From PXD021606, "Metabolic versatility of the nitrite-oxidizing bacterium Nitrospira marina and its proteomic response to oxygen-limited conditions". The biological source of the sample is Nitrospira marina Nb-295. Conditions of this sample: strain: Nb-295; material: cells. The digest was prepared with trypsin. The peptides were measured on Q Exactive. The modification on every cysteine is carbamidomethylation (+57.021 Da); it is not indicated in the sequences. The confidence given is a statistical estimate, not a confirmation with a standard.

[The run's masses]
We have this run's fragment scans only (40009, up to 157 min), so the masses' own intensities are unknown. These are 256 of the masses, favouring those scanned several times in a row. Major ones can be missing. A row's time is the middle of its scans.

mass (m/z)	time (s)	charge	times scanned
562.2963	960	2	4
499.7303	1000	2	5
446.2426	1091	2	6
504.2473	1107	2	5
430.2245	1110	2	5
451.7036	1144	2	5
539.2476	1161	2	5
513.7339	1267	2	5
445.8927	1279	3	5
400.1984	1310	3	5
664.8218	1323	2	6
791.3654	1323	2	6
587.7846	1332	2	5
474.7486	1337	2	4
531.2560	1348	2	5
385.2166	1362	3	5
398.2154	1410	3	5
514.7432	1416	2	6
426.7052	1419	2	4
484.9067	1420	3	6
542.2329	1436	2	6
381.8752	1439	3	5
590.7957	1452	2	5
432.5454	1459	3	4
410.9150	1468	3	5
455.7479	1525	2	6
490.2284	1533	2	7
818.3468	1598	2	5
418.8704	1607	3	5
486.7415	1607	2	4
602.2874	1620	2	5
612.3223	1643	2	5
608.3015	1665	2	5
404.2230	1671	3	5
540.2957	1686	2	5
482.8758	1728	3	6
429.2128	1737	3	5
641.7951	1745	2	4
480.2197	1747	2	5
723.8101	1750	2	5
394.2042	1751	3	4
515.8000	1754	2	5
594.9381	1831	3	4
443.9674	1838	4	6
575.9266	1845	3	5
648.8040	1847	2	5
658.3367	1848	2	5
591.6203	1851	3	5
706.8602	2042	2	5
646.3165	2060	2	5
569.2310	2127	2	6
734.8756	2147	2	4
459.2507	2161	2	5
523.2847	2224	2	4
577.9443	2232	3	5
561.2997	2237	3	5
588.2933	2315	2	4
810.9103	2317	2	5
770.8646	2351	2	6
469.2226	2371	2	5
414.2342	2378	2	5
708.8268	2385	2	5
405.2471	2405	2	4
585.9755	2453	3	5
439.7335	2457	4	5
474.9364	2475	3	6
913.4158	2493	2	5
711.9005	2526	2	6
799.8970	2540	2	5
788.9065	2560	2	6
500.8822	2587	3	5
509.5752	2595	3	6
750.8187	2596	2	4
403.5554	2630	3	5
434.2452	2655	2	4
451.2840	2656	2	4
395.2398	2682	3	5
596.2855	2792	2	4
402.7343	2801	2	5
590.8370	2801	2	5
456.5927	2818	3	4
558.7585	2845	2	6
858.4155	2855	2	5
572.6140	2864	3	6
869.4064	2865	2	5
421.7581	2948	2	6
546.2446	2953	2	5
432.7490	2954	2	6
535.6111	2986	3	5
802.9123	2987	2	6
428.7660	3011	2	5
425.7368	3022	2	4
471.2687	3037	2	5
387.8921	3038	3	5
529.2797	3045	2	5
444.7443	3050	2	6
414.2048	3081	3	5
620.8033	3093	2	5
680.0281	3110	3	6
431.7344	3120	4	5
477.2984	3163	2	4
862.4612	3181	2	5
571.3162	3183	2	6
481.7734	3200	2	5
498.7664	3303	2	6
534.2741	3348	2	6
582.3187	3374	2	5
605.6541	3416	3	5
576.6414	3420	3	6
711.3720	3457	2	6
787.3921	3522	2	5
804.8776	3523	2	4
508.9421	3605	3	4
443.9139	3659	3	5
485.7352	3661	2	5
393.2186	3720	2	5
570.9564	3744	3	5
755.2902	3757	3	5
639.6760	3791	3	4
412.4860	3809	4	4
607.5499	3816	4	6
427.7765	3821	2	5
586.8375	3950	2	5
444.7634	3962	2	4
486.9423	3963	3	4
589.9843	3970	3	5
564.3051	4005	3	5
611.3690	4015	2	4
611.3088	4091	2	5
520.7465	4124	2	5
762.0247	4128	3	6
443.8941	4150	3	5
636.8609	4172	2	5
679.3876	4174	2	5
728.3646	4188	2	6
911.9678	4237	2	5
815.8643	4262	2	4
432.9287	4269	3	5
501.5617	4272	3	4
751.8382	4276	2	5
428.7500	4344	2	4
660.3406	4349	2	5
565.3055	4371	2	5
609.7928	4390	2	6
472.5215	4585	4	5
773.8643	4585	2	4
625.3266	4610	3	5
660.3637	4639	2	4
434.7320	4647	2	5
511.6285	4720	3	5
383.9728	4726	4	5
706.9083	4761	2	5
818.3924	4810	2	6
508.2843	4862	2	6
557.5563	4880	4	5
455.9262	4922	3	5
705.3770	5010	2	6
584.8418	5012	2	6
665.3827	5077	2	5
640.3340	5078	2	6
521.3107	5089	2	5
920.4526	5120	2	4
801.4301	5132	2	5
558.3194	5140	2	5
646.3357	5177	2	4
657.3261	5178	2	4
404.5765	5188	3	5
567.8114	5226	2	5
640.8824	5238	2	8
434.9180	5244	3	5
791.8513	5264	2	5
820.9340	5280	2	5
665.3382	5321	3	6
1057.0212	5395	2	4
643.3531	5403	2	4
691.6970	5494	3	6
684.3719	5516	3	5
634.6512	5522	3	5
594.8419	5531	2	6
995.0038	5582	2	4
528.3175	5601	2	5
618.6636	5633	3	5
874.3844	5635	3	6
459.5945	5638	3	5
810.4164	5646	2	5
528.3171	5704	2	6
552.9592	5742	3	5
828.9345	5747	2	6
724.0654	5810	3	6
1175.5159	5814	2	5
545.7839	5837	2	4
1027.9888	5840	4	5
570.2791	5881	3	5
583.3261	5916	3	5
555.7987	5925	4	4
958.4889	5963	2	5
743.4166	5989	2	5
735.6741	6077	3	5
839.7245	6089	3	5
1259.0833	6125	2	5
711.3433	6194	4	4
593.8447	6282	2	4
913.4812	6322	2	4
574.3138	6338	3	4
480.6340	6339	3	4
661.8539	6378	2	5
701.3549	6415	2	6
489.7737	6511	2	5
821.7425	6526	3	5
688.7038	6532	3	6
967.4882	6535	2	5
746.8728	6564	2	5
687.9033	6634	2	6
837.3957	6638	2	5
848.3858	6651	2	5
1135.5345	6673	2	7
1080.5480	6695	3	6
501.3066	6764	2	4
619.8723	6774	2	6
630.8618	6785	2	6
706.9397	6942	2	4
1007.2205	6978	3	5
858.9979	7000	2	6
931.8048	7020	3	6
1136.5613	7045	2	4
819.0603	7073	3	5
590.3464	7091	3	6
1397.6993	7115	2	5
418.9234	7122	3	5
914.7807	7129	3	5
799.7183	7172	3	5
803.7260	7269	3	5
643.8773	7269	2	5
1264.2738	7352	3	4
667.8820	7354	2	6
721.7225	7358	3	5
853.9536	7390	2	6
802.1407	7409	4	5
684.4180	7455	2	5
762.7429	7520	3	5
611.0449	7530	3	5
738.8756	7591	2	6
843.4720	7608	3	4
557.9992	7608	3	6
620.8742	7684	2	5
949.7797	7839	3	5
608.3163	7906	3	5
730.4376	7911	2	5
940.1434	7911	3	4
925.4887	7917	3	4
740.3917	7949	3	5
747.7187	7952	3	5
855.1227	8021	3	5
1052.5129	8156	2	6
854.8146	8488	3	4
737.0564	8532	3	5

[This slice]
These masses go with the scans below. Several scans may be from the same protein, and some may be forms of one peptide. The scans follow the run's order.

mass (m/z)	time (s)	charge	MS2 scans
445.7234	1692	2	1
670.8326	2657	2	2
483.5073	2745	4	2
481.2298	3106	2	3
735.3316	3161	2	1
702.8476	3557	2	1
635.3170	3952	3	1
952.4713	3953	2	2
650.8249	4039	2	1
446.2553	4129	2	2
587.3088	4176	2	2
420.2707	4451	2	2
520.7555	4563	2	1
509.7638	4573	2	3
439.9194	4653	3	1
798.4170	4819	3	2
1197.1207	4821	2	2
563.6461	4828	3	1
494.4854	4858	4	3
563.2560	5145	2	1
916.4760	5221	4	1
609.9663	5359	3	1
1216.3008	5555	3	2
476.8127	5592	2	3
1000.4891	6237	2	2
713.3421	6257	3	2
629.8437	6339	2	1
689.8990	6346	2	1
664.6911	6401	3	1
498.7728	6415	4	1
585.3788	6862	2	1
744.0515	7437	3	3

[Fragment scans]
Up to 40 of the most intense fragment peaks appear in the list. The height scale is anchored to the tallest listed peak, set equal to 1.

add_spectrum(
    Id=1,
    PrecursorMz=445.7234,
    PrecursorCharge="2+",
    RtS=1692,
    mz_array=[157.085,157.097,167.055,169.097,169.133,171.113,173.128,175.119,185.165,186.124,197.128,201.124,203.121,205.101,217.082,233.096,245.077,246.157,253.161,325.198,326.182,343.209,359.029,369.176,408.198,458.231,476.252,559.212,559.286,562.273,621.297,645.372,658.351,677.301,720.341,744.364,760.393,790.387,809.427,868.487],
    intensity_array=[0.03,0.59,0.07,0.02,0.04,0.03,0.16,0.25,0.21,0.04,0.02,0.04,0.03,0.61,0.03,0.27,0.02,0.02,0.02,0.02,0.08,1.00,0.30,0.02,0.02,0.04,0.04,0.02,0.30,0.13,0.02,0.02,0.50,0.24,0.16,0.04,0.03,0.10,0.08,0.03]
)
Labelled peaks: 169.10 [PA internal], 173.13 [VT-CO internal], 175.12 [y1], 201.12 [VT internal], 205.10 [a2], 217.08 [TD internal], 233.10 [b2], 246.16 [y2], 325.20 [y3-H2O], 326.18 [y3-NH3], 343.21 [y3], 458.23 [y4], 559.29 [y5], 658.35 [y6]
Top candidate: TMVTDPAR (prob. 0.99)

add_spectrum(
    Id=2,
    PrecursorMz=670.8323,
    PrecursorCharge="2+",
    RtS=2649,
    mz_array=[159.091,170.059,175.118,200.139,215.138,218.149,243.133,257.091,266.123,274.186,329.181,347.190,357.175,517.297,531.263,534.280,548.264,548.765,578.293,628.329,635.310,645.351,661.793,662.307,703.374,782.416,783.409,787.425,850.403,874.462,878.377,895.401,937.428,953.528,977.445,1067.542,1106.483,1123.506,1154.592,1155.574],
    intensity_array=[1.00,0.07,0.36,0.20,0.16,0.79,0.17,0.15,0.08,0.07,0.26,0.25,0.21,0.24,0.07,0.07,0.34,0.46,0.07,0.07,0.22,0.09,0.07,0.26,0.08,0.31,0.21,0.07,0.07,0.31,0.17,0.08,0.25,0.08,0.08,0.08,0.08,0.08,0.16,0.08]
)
Labelled peaks: 159.09 [imm(W)], 200.14 [y2-H2O], 218.15 [y2], 266.12 [HQ internal], 329.18 [y3-H2O], 347.19 [y3], 517.30 [y5], 534.28 [y10^2+], 628.33 [y6-NH3], 645.35 [y6], 782.42 [y7], 878.38 [b8-NH3], 895.40 [b8], 977.45 [b9-NH3], 1067.54 [y10], 1106.48 [b10-NH3], 1123.51 [b10], 1154.59 [y11]
Top candidate: WSDGLHQAVEAK (prob. 0.99)

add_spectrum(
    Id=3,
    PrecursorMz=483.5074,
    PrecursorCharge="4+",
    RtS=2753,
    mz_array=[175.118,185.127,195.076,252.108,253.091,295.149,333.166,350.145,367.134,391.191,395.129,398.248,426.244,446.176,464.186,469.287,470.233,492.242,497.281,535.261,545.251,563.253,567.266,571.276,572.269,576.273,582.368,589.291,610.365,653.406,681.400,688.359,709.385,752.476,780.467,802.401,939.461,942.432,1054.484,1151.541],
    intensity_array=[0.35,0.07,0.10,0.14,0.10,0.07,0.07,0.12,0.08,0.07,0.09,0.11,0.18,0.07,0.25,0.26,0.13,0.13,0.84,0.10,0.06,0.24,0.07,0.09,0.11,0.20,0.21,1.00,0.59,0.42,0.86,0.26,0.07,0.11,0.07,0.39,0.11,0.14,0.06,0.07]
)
Labelled peaks: 175.12 [y1], 185.13 [LA internal], 252.11 [HN internal], 253.09 [DH internal], 295.15 [y5^2+], 350.15 [PDH internal], 367.13 [DHN internal], 391.19 [y3], 464.19 [PDHN internal], 469.29 [a5], 470.23 [y8^2+], 492.24 [y4], 497.28 [b5], 563.25 [PDHNV internal], 567.27 [y10-H2O^2+], 571.28 [y5-H2O], 572.27 [y5-NH3], 576.27 [y10^2+], 582.37 [a6], 589.29 [y5], 610.37 [b6], 653.41 [a7], 681.40 [b7], 688.36 [y6], 752.48 [a8], 780.47 [b8], 802.40 [y7], 939.46 [y8], 1054.48 [y9], 1151.54 [y10]
Top candidate: RPAATLAVPDHNVPTTDR (prob. 0.98)

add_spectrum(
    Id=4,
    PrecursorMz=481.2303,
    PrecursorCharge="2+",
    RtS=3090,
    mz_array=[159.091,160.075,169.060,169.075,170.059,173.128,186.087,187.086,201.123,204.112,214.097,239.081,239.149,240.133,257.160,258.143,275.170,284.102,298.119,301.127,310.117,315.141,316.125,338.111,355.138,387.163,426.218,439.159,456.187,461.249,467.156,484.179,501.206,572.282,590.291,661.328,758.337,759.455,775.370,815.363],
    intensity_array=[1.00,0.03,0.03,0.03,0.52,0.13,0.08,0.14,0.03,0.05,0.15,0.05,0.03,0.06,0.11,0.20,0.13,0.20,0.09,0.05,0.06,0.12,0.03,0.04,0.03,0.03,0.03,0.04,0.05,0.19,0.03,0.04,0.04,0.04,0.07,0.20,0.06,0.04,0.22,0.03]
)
Labelled peaks: 159.09 [imm(W)], 186.09 [NA internal], 257.16 [y2-H2O], 258.14 [y2-NH3], 275.17 [y2], 284.10 [b2-NH3], 298.12 [EW-H2O internal], 301.13 [b2], 316.13 [EW internal], 355.14 [b3-NH3], 387.16 [AEW internal], 461.25 [y3], 484.18 [b4-NH3], 501.21 [b4], 572.28 [y4-H2O], 590.29 [y4], 661.33 [y5], 758.34 [y6-NH3], 775.37 [y6]
Top candidate: WNAEWQK (prob. 0.99)

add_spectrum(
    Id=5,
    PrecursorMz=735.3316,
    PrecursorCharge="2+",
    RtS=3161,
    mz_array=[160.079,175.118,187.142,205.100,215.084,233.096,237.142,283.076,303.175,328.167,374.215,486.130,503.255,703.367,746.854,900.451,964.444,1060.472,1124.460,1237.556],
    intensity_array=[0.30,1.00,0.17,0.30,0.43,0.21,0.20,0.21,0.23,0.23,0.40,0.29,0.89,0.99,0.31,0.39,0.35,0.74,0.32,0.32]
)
Labelled peaks: 175.12 [y1], 205.10 [a2], 215.08 [b2-H2O], 233.10 [b2], 303.18 [y3], 328.17 [b3-H2O], 374.22 [y4], 503.26 [y5], 703.37 [y7], 900.45 [y9-CH4SO], 964.44 [y9], 1060.47 [y10-CH4SO], 1237.56 [y11]
Top candidate: MTLCNM(+15.99)SIEAGAR (prob. 0.99)

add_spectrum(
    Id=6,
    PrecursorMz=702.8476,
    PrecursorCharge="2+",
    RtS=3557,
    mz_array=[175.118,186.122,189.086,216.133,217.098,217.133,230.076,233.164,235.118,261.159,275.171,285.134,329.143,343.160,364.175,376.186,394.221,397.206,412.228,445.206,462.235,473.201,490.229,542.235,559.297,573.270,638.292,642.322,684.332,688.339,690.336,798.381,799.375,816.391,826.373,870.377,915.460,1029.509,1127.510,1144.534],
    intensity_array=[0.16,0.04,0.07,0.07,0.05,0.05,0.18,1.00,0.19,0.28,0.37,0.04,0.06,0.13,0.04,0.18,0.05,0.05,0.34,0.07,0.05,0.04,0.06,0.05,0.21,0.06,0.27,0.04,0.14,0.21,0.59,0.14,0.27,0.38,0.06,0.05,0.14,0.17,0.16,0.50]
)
Labelled peaks: no assignments
Top candidate: no reliable match

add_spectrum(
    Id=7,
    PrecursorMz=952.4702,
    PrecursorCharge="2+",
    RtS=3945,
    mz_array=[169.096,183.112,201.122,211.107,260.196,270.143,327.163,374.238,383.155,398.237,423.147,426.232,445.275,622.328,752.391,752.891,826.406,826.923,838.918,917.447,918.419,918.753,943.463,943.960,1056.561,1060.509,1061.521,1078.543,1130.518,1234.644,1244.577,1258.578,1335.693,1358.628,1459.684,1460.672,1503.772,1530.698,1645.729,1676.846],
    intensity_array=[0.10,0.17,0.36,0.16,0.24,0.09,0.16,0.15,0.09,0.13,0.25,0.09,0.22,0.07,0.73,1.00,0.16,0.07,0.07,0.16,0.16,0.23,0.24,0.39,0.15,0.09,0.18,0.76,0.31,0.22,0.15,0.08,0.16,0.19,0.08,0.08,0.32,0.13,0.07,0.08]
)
Labelled peaks: 169.10 [PA internal], 201.12 [a2], 211.11 [b2-H2O], 260.20 [y2], 270.14 [PAT internal], 327.16 [PATG internal], 374.24 [y3], 383.16 [b4-H2O], 426.23 [PATGV internal], 445.28 [y4], 752.39 [y15^2+], 752.89 [y15^2+ iso1], 943.46 [p-H2O^2+], 943.96 [p-NH3^2+], 1061.52 [y10-NH3], 1078.54 [y10], 1234.64 [y12], 1335.69 [y13], 1503.77 [y15], 1530.70 [b16]
Top candidate: EVGDPATGVPIGNTEANLK plus a sodium ion in place of a proton (+21.982 Da), site not determined (prob. 0.40) / another sequence or form (prob. 0.60)

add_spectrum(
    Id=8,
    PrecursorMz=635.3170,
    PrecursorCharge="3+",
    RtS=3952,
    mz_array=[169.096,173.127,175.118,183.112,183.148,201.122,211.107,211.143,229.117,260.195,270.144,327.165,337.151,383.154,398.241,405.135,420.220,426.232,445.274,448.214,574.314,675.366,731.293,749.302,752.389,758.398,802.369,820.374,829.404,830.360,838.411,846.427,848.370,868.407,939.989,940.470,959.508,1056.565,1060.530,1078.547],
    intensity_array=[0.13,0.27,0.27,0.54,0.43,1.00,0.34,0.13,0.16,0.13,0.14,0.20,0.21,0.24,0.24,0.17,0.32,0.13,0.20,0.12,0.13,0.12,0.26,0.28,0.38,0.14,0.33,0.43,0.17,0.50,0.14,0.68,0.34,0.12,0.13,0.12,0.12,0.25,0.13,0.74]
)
Labelled peaks: 169.10 [PA internal], 183.15 [PI-CO internal], 201.12 [a2], 211.11 [b2-H2O], 211.14 [PI internal], 229.12 [b2], 260.20 [y2], 270.14 [PAT internal], 327.17 [PATG internal], 405.14 [b4-H2O], 426.23 [PATGV internal], 445.27 [y4], 574.31 [y5], 675.37 [y6], 731.29 [b8-H2O], 749.30 [b8], 820.37 [a9], 829.40 [y8-NH3], 830.36 [b9-H2O], 838.41 [y17^2+], 846.43 [y8], 848.37 [b9], 959.51 [y9], 1056.57 [y10]
Top candidate: EVGDPATGVPIGNTEANLK, carrying a sodium ion in place of a proton (+21.982 Da) at an undetermined site (prob. 0.90)

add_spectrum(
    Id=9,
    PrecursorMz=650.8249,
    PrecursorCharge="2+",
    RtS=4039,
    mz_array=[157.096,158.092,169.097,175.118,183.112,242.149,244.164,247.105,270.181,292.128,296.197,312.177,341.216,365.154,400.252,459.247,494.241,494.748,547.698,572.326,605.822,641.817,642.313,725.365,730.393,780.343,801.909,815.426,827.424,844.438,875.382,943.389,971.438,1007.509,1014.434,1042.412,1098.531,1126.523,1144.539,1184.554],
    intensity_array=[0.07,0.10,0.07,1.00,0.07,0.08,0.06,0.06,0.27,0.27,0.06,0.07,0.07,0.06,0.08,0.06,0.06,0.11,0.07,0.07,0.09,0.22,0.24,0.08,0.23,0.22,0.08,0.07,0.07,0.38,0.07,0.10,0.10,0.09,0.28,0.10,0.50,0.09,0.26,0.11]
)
Labelled peaks: 158.09 [y1-NH3], 175.12 [y1], 292.13 [b3], 312.18 [y2], 459.25 [y3], 572.33 [y4], 730.39 [y6], 827.42 [y7-NH3], 844.44 [y7], 1007.51 [y8]
Top candidate: SGFYNGTIFHR at M+2 (prob. 0.90)

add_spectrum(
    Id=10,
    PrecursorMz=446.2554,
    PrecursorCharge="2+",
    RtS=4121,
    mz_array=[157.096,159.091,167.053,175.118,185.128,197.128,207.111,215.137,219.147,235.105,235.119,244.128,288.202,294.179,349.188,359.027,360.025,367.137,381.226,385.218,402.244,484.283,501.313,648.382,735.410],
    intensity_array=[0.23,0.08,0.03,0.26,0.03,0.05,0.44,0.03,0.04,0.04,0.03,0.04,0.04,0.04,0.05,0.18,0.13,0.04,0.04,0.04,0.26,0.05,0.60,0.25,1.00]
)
Labelled peaks: 157.10 [b2], 175.12 [y1], 207.11 [SF-CO internal], 235.11 [SF internal], 244.13 [b3], 288.20 [y2], 385.22 [y3-NH3], 402.24 [y3], 484.28 [y4-NH3], 501.31 [y4], 648.38 [y5], 735.41 [y6]
Top candidate: GVSFVNLR (prob. 0.99)

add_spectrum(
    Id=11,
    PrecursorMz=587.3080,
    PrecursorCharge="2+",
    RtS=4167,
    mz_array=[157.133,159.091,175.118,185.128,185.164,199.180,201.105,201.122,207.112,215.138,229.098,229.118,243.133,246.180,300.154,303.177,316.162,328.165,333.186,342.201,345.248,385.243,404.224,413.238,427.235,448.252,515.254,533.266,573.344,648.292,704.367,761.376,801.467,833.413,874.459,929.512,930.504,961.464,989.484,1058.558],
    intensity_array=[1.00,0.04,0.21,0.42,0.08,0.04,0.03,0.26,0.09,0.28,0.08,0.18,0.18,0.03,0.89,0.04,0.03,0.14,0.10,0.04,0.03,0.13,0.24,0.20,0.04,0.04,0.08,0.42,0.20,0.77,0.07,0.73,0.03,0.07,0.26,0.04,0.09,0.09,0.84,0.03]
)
Labelled peaks: no assignments
Top candidate: no confident match

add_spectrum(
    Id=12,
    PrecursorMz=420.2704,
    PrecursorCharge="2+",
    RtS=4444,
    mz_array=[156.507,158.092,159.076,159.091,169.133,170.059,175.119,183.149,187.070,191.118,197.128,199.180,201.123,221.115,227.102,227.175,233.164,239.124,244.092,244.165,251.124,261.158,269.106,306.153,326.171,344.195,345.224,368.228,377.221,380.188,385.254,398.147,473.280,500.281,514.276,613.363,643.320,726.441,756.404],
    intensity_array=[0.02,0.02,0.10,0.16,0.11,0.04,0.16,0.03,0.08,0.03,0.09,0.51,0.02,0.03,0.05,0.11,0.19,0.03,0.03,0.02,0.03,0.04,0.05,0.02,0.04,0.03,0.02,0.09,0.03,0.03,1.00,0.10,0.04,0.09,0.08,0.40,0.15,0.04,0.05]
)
Labelled peaks: 158.09 [y1-NH3], 175.12 [y1], 199.18 [a2], 227.18 [b2], 326.17 [LDP internal], 368.23 [y3-NH3], 385.25 [y3], 500.28 [y4], 613.36 [y5], 726.44 [y6]
Top candidate: LILDPIR (prob. 0.95)

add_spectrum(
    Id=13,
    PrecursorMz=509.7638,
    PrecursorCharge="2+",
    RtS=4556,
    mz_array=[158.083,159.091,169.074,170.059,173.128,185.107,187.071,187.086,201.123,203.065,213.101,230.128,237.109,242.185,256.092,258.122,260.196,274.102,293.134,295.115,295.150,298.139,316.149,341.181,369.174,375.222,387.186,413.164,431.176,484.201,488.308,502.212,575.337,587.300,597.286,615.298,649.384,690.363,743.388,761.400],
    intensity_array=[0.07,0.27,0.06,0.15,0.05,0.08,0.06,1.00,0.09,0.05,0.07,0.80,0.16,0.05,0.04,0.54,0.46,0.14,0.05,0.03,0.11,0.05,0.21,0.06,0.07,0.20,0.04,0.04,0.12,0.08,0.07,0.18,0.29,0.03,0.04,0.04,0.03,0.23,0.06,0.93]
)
Labelled peaks: 159.09 [imm(W)], 173.13 [SL-CO internal], 187.07 [AD internal], 201.12 [SL internal], 203.07 [DS internal], 230.13 [a2], 242.19 [y2-H2O], 256.09 [ADS-H2O internal], 258.12 [b2], 260.20 [y2], 274.10 [ADS internal], 298.14 [DSL-H2O internal], 316.15 [DSL internal], 375.22 [y3], 387.19 [ADSL internal], 431.18 [DSLD internal], 488.31 [y4], 575.34 [y5], 690.36 [y6], 743.39 [y7-H2O], 761.40 [y7]
Top candidate: AWADSLDLK (prob. 0.99)

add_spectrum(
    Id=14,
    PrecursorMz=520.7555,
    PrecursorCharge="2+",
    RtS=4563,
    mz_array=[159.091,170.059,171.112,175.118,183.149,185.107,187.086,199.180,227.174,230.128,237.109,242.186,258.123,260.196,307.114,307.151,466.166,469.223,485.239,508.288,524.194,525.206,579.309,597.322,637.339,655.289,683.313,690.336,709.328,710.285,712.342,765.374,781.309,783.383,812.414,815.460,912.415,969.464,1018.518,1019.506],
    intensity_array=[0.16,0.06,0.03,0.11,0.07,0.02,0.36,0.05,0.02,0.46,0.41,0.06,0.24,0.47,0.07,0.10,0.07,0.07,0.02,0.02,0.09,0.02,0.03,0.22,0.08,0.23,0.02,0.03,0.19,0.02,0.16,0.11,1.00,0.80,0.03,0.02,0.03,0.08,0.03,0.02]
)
Compared with scan 13, the neutral mass is about 21.98 Da heavier. The peaks in common include scan 13's b2 and y2. Moved by the same mass: scan 13's y5 to 597.32, y6 to 712.34, y7 to 783.38.
Labelled peaks: 159.09 [imm(W)], 230.13 [a2], 242.19 [y2-H2O], 258.12 [b2], 260.20 [y2], 485.24 [y8^2+], 579.31 [y5-H2O], 597.32 [y5], 712.34 [y6], 765.37 [y7-H2O], 781.31 [b7], 783.38 [y7], 969.46 [y8]
Top candidate: AWADSLDLK with a sodium ion in place of a proton (+21.982 Da); the site is not settled (prob. 0.90)

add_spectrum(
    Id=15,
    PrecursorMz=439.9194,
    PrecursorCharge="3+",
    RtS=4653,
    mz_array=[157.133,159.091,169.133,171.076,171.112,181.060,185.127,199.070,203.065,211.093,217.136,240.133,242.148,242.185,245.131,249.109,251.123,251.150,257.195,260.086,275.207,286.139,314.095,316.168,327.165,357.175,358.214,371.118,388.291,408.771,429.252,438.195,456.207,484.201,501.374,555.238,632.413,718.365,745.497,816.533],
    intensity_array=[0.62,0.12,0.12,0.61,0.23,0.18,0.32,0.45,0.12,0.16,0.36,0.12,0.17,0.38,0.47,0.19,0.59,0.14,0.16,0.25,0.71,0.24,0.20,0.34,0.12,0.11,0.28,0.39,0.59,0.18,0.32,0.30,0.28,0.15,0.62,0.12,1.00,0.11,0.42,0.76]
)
Labelled peaks: 157.13 [IA-CO internal], 171.11 [GI internal], 185.13 [IA internal], 199.07 [b2-H2O], 203.07 [SD internal], 217.14 [LM-CO internal], 242.15 [GIA internal], 242.19 [LK internal], 245.13 [LM internal], 257.20 [y2-H2O], 260.09 [SDG internal], 275.21 [y2], 286.14 [DGI internal], 314.10 [b3-H2O], 316.17 [ALM internal], 357.18 [DGIA internal], 358.21 [LMI internal], 371.12 [b4-H2O], 388.29 [y3], 408.77 [y7^2+], 429.25 [IALM internal], 484.20 [b5-H2O], 501.37 [y4], 555.24 [b6-H2O], 632.41 [y5], 745.50 [y6], 816.53 [y7]
Top candidate: ESDGIALMILKK (prob. 0.99)

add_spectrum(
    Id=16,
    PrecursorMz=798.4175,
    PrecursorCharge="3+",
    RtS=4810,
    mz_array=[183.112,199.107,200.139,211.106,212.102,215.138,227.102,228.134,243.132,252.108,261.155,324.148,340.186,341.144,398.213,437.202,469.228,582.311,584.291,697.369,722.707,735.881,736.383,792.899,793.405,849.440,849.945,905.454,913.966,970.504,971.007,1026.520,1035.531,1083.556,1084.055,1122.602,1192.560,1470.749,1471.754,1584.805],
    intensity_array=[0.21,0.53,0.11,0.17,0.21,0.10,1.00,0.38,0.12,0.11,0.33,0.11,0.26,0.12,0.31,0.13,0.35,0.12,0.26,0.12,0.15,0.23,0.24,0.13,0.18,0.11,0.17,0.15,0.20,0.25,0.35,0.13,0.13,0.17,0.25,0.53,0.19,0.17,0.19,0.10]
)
Labelled peaks: 199.11 [PE-CO internal], 200.14 [a2], 211.11 [b2-NH3], 212.10 [NP internal], 215.14 [LT internal], 227.10 [PE internal], 228.13 [b2], 243.13 [EI internal], 252.11 [NH internal], 261.16 [y2], 340.19 [PEI internal], 341.14 [NPE internal], 398.21 [y3], 437.20 [b4-NH3], 469.23 [PEIE internal], 582.31 [PEIEI internal], 584.29 [y4], 697.37 [y5], 722.71 [y18^3+], 735.88 [y12^2+], 736.38 [y12^2+ iso1], 792.90 [y13^2+], 793.41 [y13^2+ iso1], 849.44 [y14^2+], 849.95 [y14^2+ iso1], 905.45 [y15-NH3^2+], 913.97 [y15^2+], 970.50 [y16^2+], 971.01 [y16^2+ iso1], 1026.52 [y17-NH3^2+], 1083.56 [y18^2+], 1084.06 [y18^2+ iso1], 1122.60 [y9], 1470.75 [y12], 1471.75 [y12 iso1], 1584.81 [y13]
Top candidate: INPEIEINPNHPNLTIWHNK (prob. 0.99)

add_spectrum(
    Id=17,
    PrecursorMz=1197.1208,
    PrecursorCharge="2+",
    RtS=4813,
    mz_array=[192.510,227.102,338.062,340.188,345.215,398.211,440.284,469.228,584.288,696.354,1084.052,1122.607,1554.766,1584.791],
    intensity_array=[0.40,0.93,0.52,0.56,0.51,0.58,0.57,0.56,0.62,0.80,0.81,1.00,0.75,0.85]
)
Same neutral mass as scan 16, in a different charge state and at about the same time. Recurring here: scan 16's y3, y4, y9 and y13.
Labelled peaks: 227.10 [PE internal], 398.21 [y3], 469.23 [PEIE internal], 584.29 [y4], 696.35 [b6], 1122.61 [y9], 1584.79 [y13]
Top candidate: INPEIEINPNHPNLTIWHNK (prob. 0.90)

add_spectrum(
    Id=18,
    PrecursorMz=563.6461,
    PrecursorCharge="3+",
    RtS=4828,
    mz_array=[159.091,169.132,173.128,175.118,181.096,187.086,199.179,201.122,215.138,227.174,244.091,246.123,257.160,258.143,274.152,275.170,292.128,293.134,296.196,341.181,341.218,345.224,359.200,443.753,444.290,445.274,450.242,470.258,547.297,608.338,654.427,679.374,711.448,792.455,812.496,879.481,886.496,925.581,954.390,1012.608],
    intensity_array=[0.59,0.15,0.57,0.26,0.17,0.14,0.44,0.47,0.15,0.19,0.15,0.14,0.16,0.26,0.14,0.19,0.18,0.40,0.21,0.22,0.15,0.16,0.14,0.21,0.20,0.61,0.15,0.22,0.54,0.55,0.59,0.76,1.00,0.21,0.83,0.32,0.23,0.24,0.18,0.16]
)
Labelled peaks: 199.18 [a2], 227.17 [b2], 257.16 [y2-H2O], 258.14 [y2-NH3], 275.17 [y2], 292.13 [AYG internal], 341.18 [PTAA internal], 341.22 [b3], 445.27 [y4], 450.24 [y13^3+], 470.26 [b4], 608.34 [y5], 679.37 [y6], 792.46 [y7], 879.48 [y8]
Top candidate: IINEPTAASLAYGLQK (prob. 0.99)

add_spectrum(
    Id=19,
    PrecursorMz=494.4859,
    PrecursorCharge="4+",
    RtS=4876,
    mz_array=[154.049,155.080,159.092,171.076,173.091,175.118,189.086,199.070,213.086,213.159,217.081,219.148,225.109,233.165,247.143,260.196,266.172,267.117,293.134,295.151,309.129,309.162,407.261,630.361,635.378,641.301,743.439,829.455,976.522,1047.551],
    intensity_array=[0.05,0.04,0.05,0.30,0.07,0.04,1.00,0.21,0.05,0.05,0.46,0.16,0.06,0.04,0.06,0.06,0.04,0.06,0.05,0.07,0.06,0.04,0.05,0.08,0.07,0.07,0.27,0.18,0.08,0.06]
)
Labelled peaks: 189.09 [a2], 199.07 [b2-H2O], 217.08 [b2], 260.20 [y2], 407.26 [y3], 635.38 [y5], 829.46 [y7], 976.52 [y8], 1047.55 [y9]
Top candidate: DTSEAETGHAFGHLDFLK (prob. 0.90)

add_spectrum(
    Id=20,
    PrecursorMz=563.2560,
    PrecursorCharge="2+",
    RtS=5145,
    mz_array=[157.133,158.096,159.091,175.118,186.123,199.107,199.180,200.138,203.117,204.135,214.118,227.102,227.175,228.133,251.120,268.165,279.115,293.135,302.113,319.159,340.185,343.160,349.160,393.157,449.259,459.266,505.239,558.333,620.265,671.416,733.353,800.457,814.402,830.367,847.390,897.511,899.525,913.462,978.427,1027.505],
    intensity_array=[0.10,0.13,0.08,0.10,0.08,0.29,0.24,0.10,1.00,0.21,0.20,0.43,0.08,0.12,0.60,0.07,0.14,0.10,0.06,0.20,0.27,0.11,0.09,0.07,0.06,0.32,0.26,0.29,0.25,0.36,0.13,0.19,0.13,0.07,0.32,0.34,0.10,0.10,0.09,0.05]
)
Labelled peaks: 159.09 [imm(W)], 186.12 [y2-H2O], 204.14 [y2], 251.12 [a2], 279.12 [b2], 319.16 [y3], 505.24 [b4], 620.27 [b5], 733.35 [y6]
Top candidate: FMP(+15.99)LDWDGK at M+1 (prob. 0.60) / FM(+15.99)PLDWDGK at M+1 (prob. 0.15) / another sequence or form (prob. 0.25)
The doubt is over which residue is modified.

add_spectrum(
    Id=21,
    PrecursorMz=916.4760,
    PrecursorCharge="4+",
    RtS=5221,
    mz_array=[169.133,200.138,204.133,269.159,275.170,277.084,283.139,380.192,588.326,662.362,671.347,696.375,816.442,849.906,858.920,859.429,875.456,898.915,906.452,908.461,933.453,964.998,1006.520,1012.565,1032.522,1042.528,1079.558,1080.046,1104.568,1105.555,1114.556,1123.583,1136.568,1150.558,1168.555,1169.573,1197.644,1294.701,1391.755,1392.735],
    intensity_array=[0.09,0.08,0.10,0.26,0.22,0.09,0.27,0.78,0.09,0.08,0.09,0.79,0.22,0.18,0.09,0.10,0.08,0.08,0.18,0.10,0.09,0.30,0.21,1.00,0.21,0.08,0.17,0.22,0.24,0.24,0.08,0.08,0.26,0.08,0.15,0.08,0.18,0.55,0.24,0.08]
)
Labelled peaks: no assignments
Top candidate: unassigned

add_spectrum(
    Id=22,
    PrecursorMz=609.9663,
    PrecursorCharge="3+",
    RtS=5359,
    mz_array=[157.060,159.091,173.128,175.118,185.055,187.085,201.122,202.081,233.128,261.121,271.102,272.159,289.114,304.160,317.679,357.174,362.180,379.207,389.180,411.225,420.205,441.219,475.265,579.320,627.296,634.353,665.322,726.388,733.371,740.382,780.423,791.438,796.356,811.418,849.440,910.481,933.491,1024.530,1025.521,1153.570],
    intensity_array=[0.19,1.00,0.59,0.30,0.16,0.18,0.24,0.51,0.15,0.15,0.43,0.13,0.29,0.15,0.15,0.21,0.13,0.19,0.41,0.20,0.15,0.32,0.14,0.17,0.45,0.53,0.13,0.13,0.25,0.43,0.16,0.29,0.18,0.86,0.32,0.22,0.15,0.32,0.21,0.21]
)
Labelled peaks: 159.09 [imm(W)], 173.13 [SL-CO internal], 175.12 [y1], 185.06 [b2-NH3], 201.12 [SL internal], 202.08 [b2], 261.12 [a3], 271.10 [b3-H2O], 272.16 [SLA internal], 289.11 [b3], 304.16 [y2], 362.18 [y5-NH3^2+], 441.22 [y3], 627.30 [y4], 740.38 [y5], 811.42 [y6], 910.48 [y7], 1024.53 [y8], 1153.57 [y9]
Top candidate: SNSLAAMENVALWHER (prob. 0.99)

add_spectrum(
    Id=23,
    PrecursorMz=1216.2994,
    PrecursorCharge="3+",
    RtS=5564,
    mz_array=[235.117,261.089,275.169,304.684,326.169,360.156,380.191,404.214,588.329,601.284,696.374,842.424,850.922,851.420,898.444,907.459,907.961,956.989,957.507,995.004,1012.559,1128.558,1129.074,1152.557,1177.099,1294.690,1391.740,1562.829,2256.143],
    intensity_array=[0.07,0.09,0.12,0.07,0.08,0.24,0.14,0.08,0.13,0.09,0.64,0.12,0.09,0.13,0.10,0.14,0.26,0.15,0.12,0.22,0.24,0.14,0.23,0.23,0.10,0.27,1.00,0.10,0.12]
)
Labelled peaks: no assignments
Top candidate: unknown

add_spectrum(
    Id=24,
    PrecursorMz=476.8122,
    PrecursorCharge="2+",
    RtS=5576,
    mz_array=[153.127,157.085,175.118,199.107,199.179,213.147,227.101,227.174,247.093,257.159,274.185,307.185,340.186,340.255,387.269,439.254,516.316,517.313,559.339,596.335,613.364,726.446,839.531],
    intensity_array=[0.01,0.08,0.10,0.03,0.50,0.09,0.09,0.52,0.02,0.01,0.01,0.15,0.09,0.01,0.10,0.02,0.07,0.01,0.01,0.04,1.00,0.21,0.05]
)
Labelled peaks: 175.12 [y1], 199.11 [EP-CO internal], 199.18 [a2], 227.10 [EP internal], 227.17 [b2], 307.19 [y5^2+], 340.19 [LEP internal], 340.26 [b3], 439.25 [VLEP internal], 596.34 [y5-NH3], 613.36 [y5], 726.45 [y6], 839.53 [y7]
Top candidate: ILLVLEPR (prob. 0.65) / another sequence or form (prob. 0.35)

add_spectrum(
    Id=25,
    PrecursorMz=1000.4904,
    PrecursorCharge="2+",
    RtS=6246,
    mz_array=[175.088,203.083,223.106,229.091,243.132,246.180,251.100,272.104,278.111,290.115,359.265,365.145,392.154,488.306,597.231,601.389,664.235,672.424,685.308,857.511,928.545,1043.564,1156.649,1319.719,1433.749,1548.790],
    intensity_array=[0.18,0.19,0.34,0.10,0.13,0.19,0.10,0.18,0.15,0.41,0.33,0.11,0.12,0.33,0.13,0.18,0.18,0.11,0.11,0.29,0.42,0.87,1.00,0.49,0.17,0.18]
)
Labelled peaks: 175.09 [a2], 203.08 [b2], 223.11 [SY-CO internal], 229.09 [NN internal], 243.13 [LE internal], 246.18 [y2], 251.10 [SY internal], 272.10 [b3-H2O], 278.11 [YN internal], 290.12 [b3], 359.27 [y3], 365.15 [SYN internal], 392.15 [YNN internal], 488.31 [y4], 601.39 [y5], 664.24 [b6-NH3], 672.42 [y6], 1319.72 [y12], 1433.75 [y13]
Top candidate: AMSYNNFLDANSALELVK (prob. 0.99)

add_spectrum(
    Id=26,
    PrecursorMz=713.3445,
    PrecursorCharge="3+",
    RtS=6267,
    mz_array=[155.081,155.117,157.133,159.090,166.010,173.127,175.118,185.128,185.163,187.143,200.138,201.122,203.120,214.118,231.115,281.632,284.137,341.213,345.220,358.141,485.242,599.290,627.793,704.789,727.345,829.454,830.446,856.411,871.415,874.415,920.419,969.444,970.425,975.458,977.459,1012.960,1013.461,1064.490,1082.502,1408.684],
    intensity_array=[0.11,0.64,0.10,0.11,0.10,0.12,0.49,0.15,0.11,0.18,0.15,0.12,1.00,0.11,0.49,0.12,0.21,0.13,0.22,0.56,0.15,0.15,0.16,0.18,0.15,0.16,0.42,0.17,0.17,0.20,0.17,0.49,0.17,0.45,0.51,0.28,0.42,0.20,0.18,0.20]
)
Labelled peaks: 157.13 [a2], 175.12 [y1], 185.13 [b2], 485.24 [y3], 599.29 [y4], 727.35 [y5], 874.42 [y6], 920.42 [y15^2+], 975.46 [y7], 977.46 [b9], 1012.96 [y17^2+], 1013.46 [y17^2+ iso1], 1064.49 [b10]
Top candidate: IANENQTLASVTFQNYFR, carrying a sodium ion in place of a proton (+21.982 Da) at an undetermined site (prob. 0.90)

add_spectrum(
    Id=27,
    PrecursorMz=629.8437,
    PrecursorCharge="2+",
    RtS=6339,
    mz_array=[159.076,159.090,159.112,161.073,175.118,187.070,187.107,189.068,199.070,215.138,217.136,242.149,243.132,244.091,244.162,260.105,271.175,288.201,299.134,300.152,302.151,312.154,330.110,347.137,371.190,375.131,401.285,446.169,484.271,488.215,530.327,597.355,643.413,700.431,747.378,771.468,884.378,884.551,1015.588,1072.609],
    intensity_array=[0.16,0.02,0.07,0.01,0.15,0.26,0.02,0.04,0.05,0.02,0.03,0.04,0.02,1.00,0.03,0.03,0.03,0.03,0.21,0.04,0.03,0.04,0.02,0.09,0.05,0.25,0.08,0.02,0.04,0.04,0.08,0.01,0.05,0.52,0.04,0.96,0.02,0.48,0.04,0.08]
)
Labelled peaks: 159.08 [a2], 161.07 [GM-CO internal], 175.12 [y1], 187.07 [b2], 189.07 [GM internal], 215.14 [E(+14.02)V-CO internal], 242.15 [IAG internal], 243.13 [E(+14.02)V internal], 244.09 [b3], 260.11 [AGM internal], 271.18 [y2-NH3], 288.20 [y2], 302.15 [GMI internal], 347.14 [a4], 375.13 [b4], 488.22 [b5], 530.33 [y4], 643.41 [y5], 700.43 [y6], 771.47 [y7], 884.55 [y8], 1015.59 [y9], 1072.61 [y10]
Top candidate: DAGMIAGLE(+14.02)VLR (prob. 0.45) / another sequence or form (prob. 0.55)

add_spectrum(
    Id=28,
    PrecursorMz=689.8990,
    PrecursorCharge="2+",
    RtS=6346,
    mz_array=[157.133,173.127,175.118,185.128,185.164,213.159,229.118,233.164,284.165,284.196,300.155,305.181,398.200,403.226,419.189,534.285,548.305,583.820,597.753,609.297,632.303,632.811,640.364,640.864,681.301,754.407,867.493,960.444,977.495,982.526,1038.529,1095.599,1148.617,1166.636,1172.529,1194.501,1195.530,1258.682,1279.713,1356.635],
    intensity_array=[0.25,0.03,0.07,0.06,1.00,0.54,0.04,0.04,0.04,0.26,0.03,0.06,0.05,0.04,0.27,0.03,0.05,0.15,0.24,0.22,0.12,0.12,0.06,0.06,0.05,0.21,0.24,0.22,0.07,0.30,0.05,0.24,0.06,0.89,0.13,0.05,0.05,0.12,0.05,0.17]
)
Labelled peaks: no assignments
Top candidate: not identified

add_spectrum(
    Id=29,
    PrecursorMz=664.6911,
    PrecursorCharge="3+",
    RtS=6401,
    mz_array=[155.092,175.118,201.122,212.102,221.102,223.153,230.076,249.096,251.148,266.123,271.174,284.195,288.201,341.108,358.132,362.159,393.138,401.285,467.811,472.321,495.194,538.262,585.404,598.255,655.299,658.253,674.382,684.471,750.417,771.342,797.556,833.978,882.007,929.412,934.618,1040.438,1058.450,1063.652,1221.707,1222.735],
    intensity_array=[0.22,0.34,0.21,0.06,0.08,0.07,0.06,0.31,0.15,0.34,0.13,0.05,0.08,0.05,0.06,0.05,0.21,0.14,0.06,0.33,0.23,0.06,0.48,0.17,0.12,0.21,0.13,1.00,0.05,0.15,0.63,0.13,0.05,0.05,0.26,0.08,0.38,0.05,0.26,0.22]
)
Labelled peaks: 175.12 [y1], 223.15 [HL-CO internal], 230.08 [ND internal], 249.10 [b2-NH3], 251.15 [HL internal], 266.12 [b2], 271.17 [y2-NH3], 284.20 [VLA internal], 288.20 [y2], 358.13 [QND internal], 362.16 [b3-H2O], 393.14 [NDY internal], 401.29 [y3], 467.81 [y8^2+], 472.32 [y4], 495.19 [b4], 585.40 [y5], 598.26 [b10^2+], 658.25 [b5], 684.47 [y6], 771.34 [b6], 797.56 [y7], 929.41 [b8], 934.62 [y8], 1040.44 [b9-H2O], 1058.45 [b9], 1063.65 [y9]
Top candidate: HQNDYLGTEHLVLAILR (prob. 0.99)

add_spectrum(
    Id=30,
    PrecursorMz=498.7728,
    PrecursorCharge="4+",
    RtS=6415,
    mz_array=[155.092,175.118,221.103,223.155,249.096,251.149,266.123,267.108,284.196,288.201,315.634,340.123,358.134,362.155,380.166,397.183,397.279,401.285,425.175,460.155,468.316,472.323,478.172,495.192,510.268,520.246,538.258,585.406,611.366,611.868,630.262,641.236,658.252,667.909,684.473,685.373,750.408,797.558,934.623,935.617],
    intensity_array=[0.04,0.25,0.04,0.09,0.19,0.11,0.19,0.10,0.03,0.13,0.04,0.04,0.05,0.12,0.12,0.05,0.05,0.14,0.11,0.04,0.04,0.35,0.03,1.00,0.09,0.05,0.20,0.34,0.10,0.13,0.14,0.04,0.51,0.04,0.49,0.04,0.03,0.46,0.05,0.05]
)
The same neutral mass as scan 29, in a different charge state and at about the same time. Recurring here: scan 29's y1, y2, y3, y4, y5, y6, y7 and y8.
Labelled peaks: 175.12 [y1], 223.16 [HL-CO internal], 249.10 [b2-NH3], 251.15 [HL internal], 266.12 [b2], 267.11 [EH internal], 284.20 [VLA internal], 288.20 [y2], 358.13 [QND internal], 362.16 [b3-H2O], 380.17 [b3], 397.28 [LVLA internal], 401.29 [y3], 425.18 [GTEH internal], 472.32 [y4], 495.19 [b4], 585.41 [y5], 611.37 [y11^2+], 611.87 [y11^2+ iso1], 630.26 [a5], 658.25 [b5], 667.91 [y12^2+], 684.47 [y6], 797.56 [y7], 934.62 [y8]
Top candidate: HQNDYLGTEHLVLAILR (prob. 0.99)

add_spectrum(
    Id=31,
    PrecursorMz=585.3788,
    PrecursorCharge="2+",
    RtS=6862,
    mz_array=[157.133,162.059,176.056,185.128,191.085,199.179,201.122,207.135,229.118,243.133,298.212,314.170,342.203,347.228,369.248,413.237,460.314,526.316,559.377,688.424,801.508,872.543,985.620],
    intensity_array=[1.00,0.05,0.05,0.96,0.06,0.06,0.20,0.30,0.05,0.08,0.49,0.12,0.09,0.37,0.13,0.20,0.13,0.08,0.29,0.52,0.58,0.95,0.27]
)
Labelled peaks: no assignments
Top candidate: none found

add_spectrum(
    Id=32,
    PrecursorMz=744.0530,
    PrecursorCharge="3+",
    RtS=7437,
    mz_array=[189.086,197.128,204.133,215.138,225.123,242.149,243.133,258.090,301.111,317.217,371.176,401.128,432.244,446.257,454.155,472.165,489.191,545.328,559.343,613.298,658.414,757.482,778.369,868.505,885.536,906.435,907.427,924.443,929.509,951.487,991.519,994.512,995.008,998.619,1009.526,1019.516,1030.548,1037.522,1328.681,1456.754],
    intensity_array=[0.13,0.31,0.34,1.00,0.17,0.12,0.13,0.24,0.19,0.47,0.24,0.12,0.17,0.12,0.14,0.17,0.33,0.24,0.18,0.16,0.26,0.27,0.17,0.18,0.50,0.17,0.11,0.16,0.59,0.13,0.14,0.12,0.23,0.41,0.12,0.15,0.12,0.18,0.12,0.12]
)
Labelled peaks: no assignments
Top candidate: none found

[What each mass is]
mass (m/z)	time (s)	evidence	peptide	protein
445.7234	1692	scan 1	TMVTDPAR	trpS
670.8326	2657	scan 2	WSDGLHQAVEAK	secA
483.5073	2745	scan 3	RPAATLAVPDHNVPTTDR	leuC
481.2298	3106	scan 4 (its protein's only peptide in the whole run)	WNAEWQK	Putative Nitrite oxidoreductase, membrane subunit (A0A0K2GGE5) (rests on one peptide)
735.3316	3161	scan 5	MTLCNM(+15.99)SIEAGAR	leuC
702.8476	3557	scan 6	unknown	-
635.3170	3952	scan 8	EVGDPATGVPIGNTEANLK and a sodium ion in place of a proton (+21.982 Da), position not fixed by the fragments	rbr
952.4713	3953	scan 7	EVGDPATGVPIGNTEANLK with a sodium ion in place of a proton (+21.982 Da) (unlocalised) (only a guess)	rbr, if the peptide is right
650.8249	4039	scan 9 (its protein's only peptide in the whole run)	SGFYNGTIFHR at M+2	ppiA (rests on one peptide)
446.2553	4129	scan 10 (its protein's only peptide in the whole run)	GVSFVNLR	hisF (rests on one peptide)
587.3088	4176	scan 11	unknown	-
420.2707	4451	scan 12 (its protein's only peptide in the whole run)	LILDPIR	ttgB (rests on one peptide)
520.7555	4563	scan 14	AWADSLDLK with a sodium ion in place of a proton (+21.982 Da) (unlocalised)	bcp2
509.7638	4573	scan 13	AWADSLDLK	bcp2
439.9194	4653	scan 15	ESDGIALMILKK	clpC
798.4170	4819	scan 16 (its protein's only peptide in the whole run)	INPEIEINPNHPNLTIWHNK	Carbon monoxide dehydrogenase (A0ABM8QEW1) (rests on one peptide)
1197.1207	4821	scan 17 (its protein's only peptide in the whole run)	INPEIEINPNHPNLTIWHNK	Carbon monoxide dehydrogenase (A0ABM8QEW1) (rests on one peptide)
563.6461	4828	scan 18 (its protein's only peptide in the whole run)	IINEPTAASLAYGLQK	hscA (rests on one peptide)
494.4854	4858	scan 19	DTSEAETGHAFGHLDFLK	rbr
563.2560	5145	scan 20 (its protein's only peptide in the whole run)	FMP(+15.99)LDWDGK at M+1 (uncertain)	pgm, if the peptide is right (rests on one peptide)
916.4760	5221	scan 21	unknown	-
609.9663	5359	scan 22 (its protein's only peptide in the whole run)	SNSLAAMENVALWHER	purB (rests on one peptide)
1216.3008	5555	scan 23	unknown	-
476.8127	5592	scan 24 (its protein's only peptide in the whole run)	ILLVLEPR (uncertain)	Phosphatidylinositol alpha-mannosyltransferase (A0ABM8SDB4), if the peptide is right (rests on one peptide)
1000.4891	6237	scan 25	AMSYNNFLDANSALELVK	purH
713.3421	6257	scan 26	IANENQTLASVTFQNYFR with a sodium ion in place of a proton (+21.982 Da); the site is not settled	secA
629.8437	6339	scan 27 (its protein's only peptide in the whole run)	DAGMIAGLE(+14.02)VLR (only a guess)	hscA, if the peptide is right (rests on one peptide)
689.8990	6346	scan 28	unknown	-
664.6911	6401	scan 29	HQNDYLGTEHLVLAILR	clpC
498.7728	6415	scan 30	HQNDYLGTEHLVLAILR	clpC
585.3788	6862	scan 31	unknown	-
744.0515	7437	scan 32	unknown	-

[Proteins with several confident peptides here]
- Scans 2 and 26: 2 peptides of Protein translocase subunit SecA (secA, A0A0K2G7Q5, Nitrospira moscoviensis). These scans cover residues 350-361 and 366-383 of its 907 residues.
- Scans 3 and 5: 2 peptides of 3-isopropylmalate dehydratase large subunit (leuC, A0A0K2GK01, Nitrospira moscoviensis). These scans cover residues 54-71 and 218-230 of its 467 residues.
- Scans 8 and 19: 2 peptides of Rubrerythrin (rbr, A0A0K2GJA4, Nitrospira moscoviensis). These scans cover residues 49-85 of its 141 residues. Scan 7 may belong here too.
- Scans 15, 29 and 30: 2 peptides of Negative regulator of genetic competence ClpC/MecB (clpC, A0A0K2GD33, Nitrospira moscoviensis). These scans cover residues 23-51 of its 808 residues.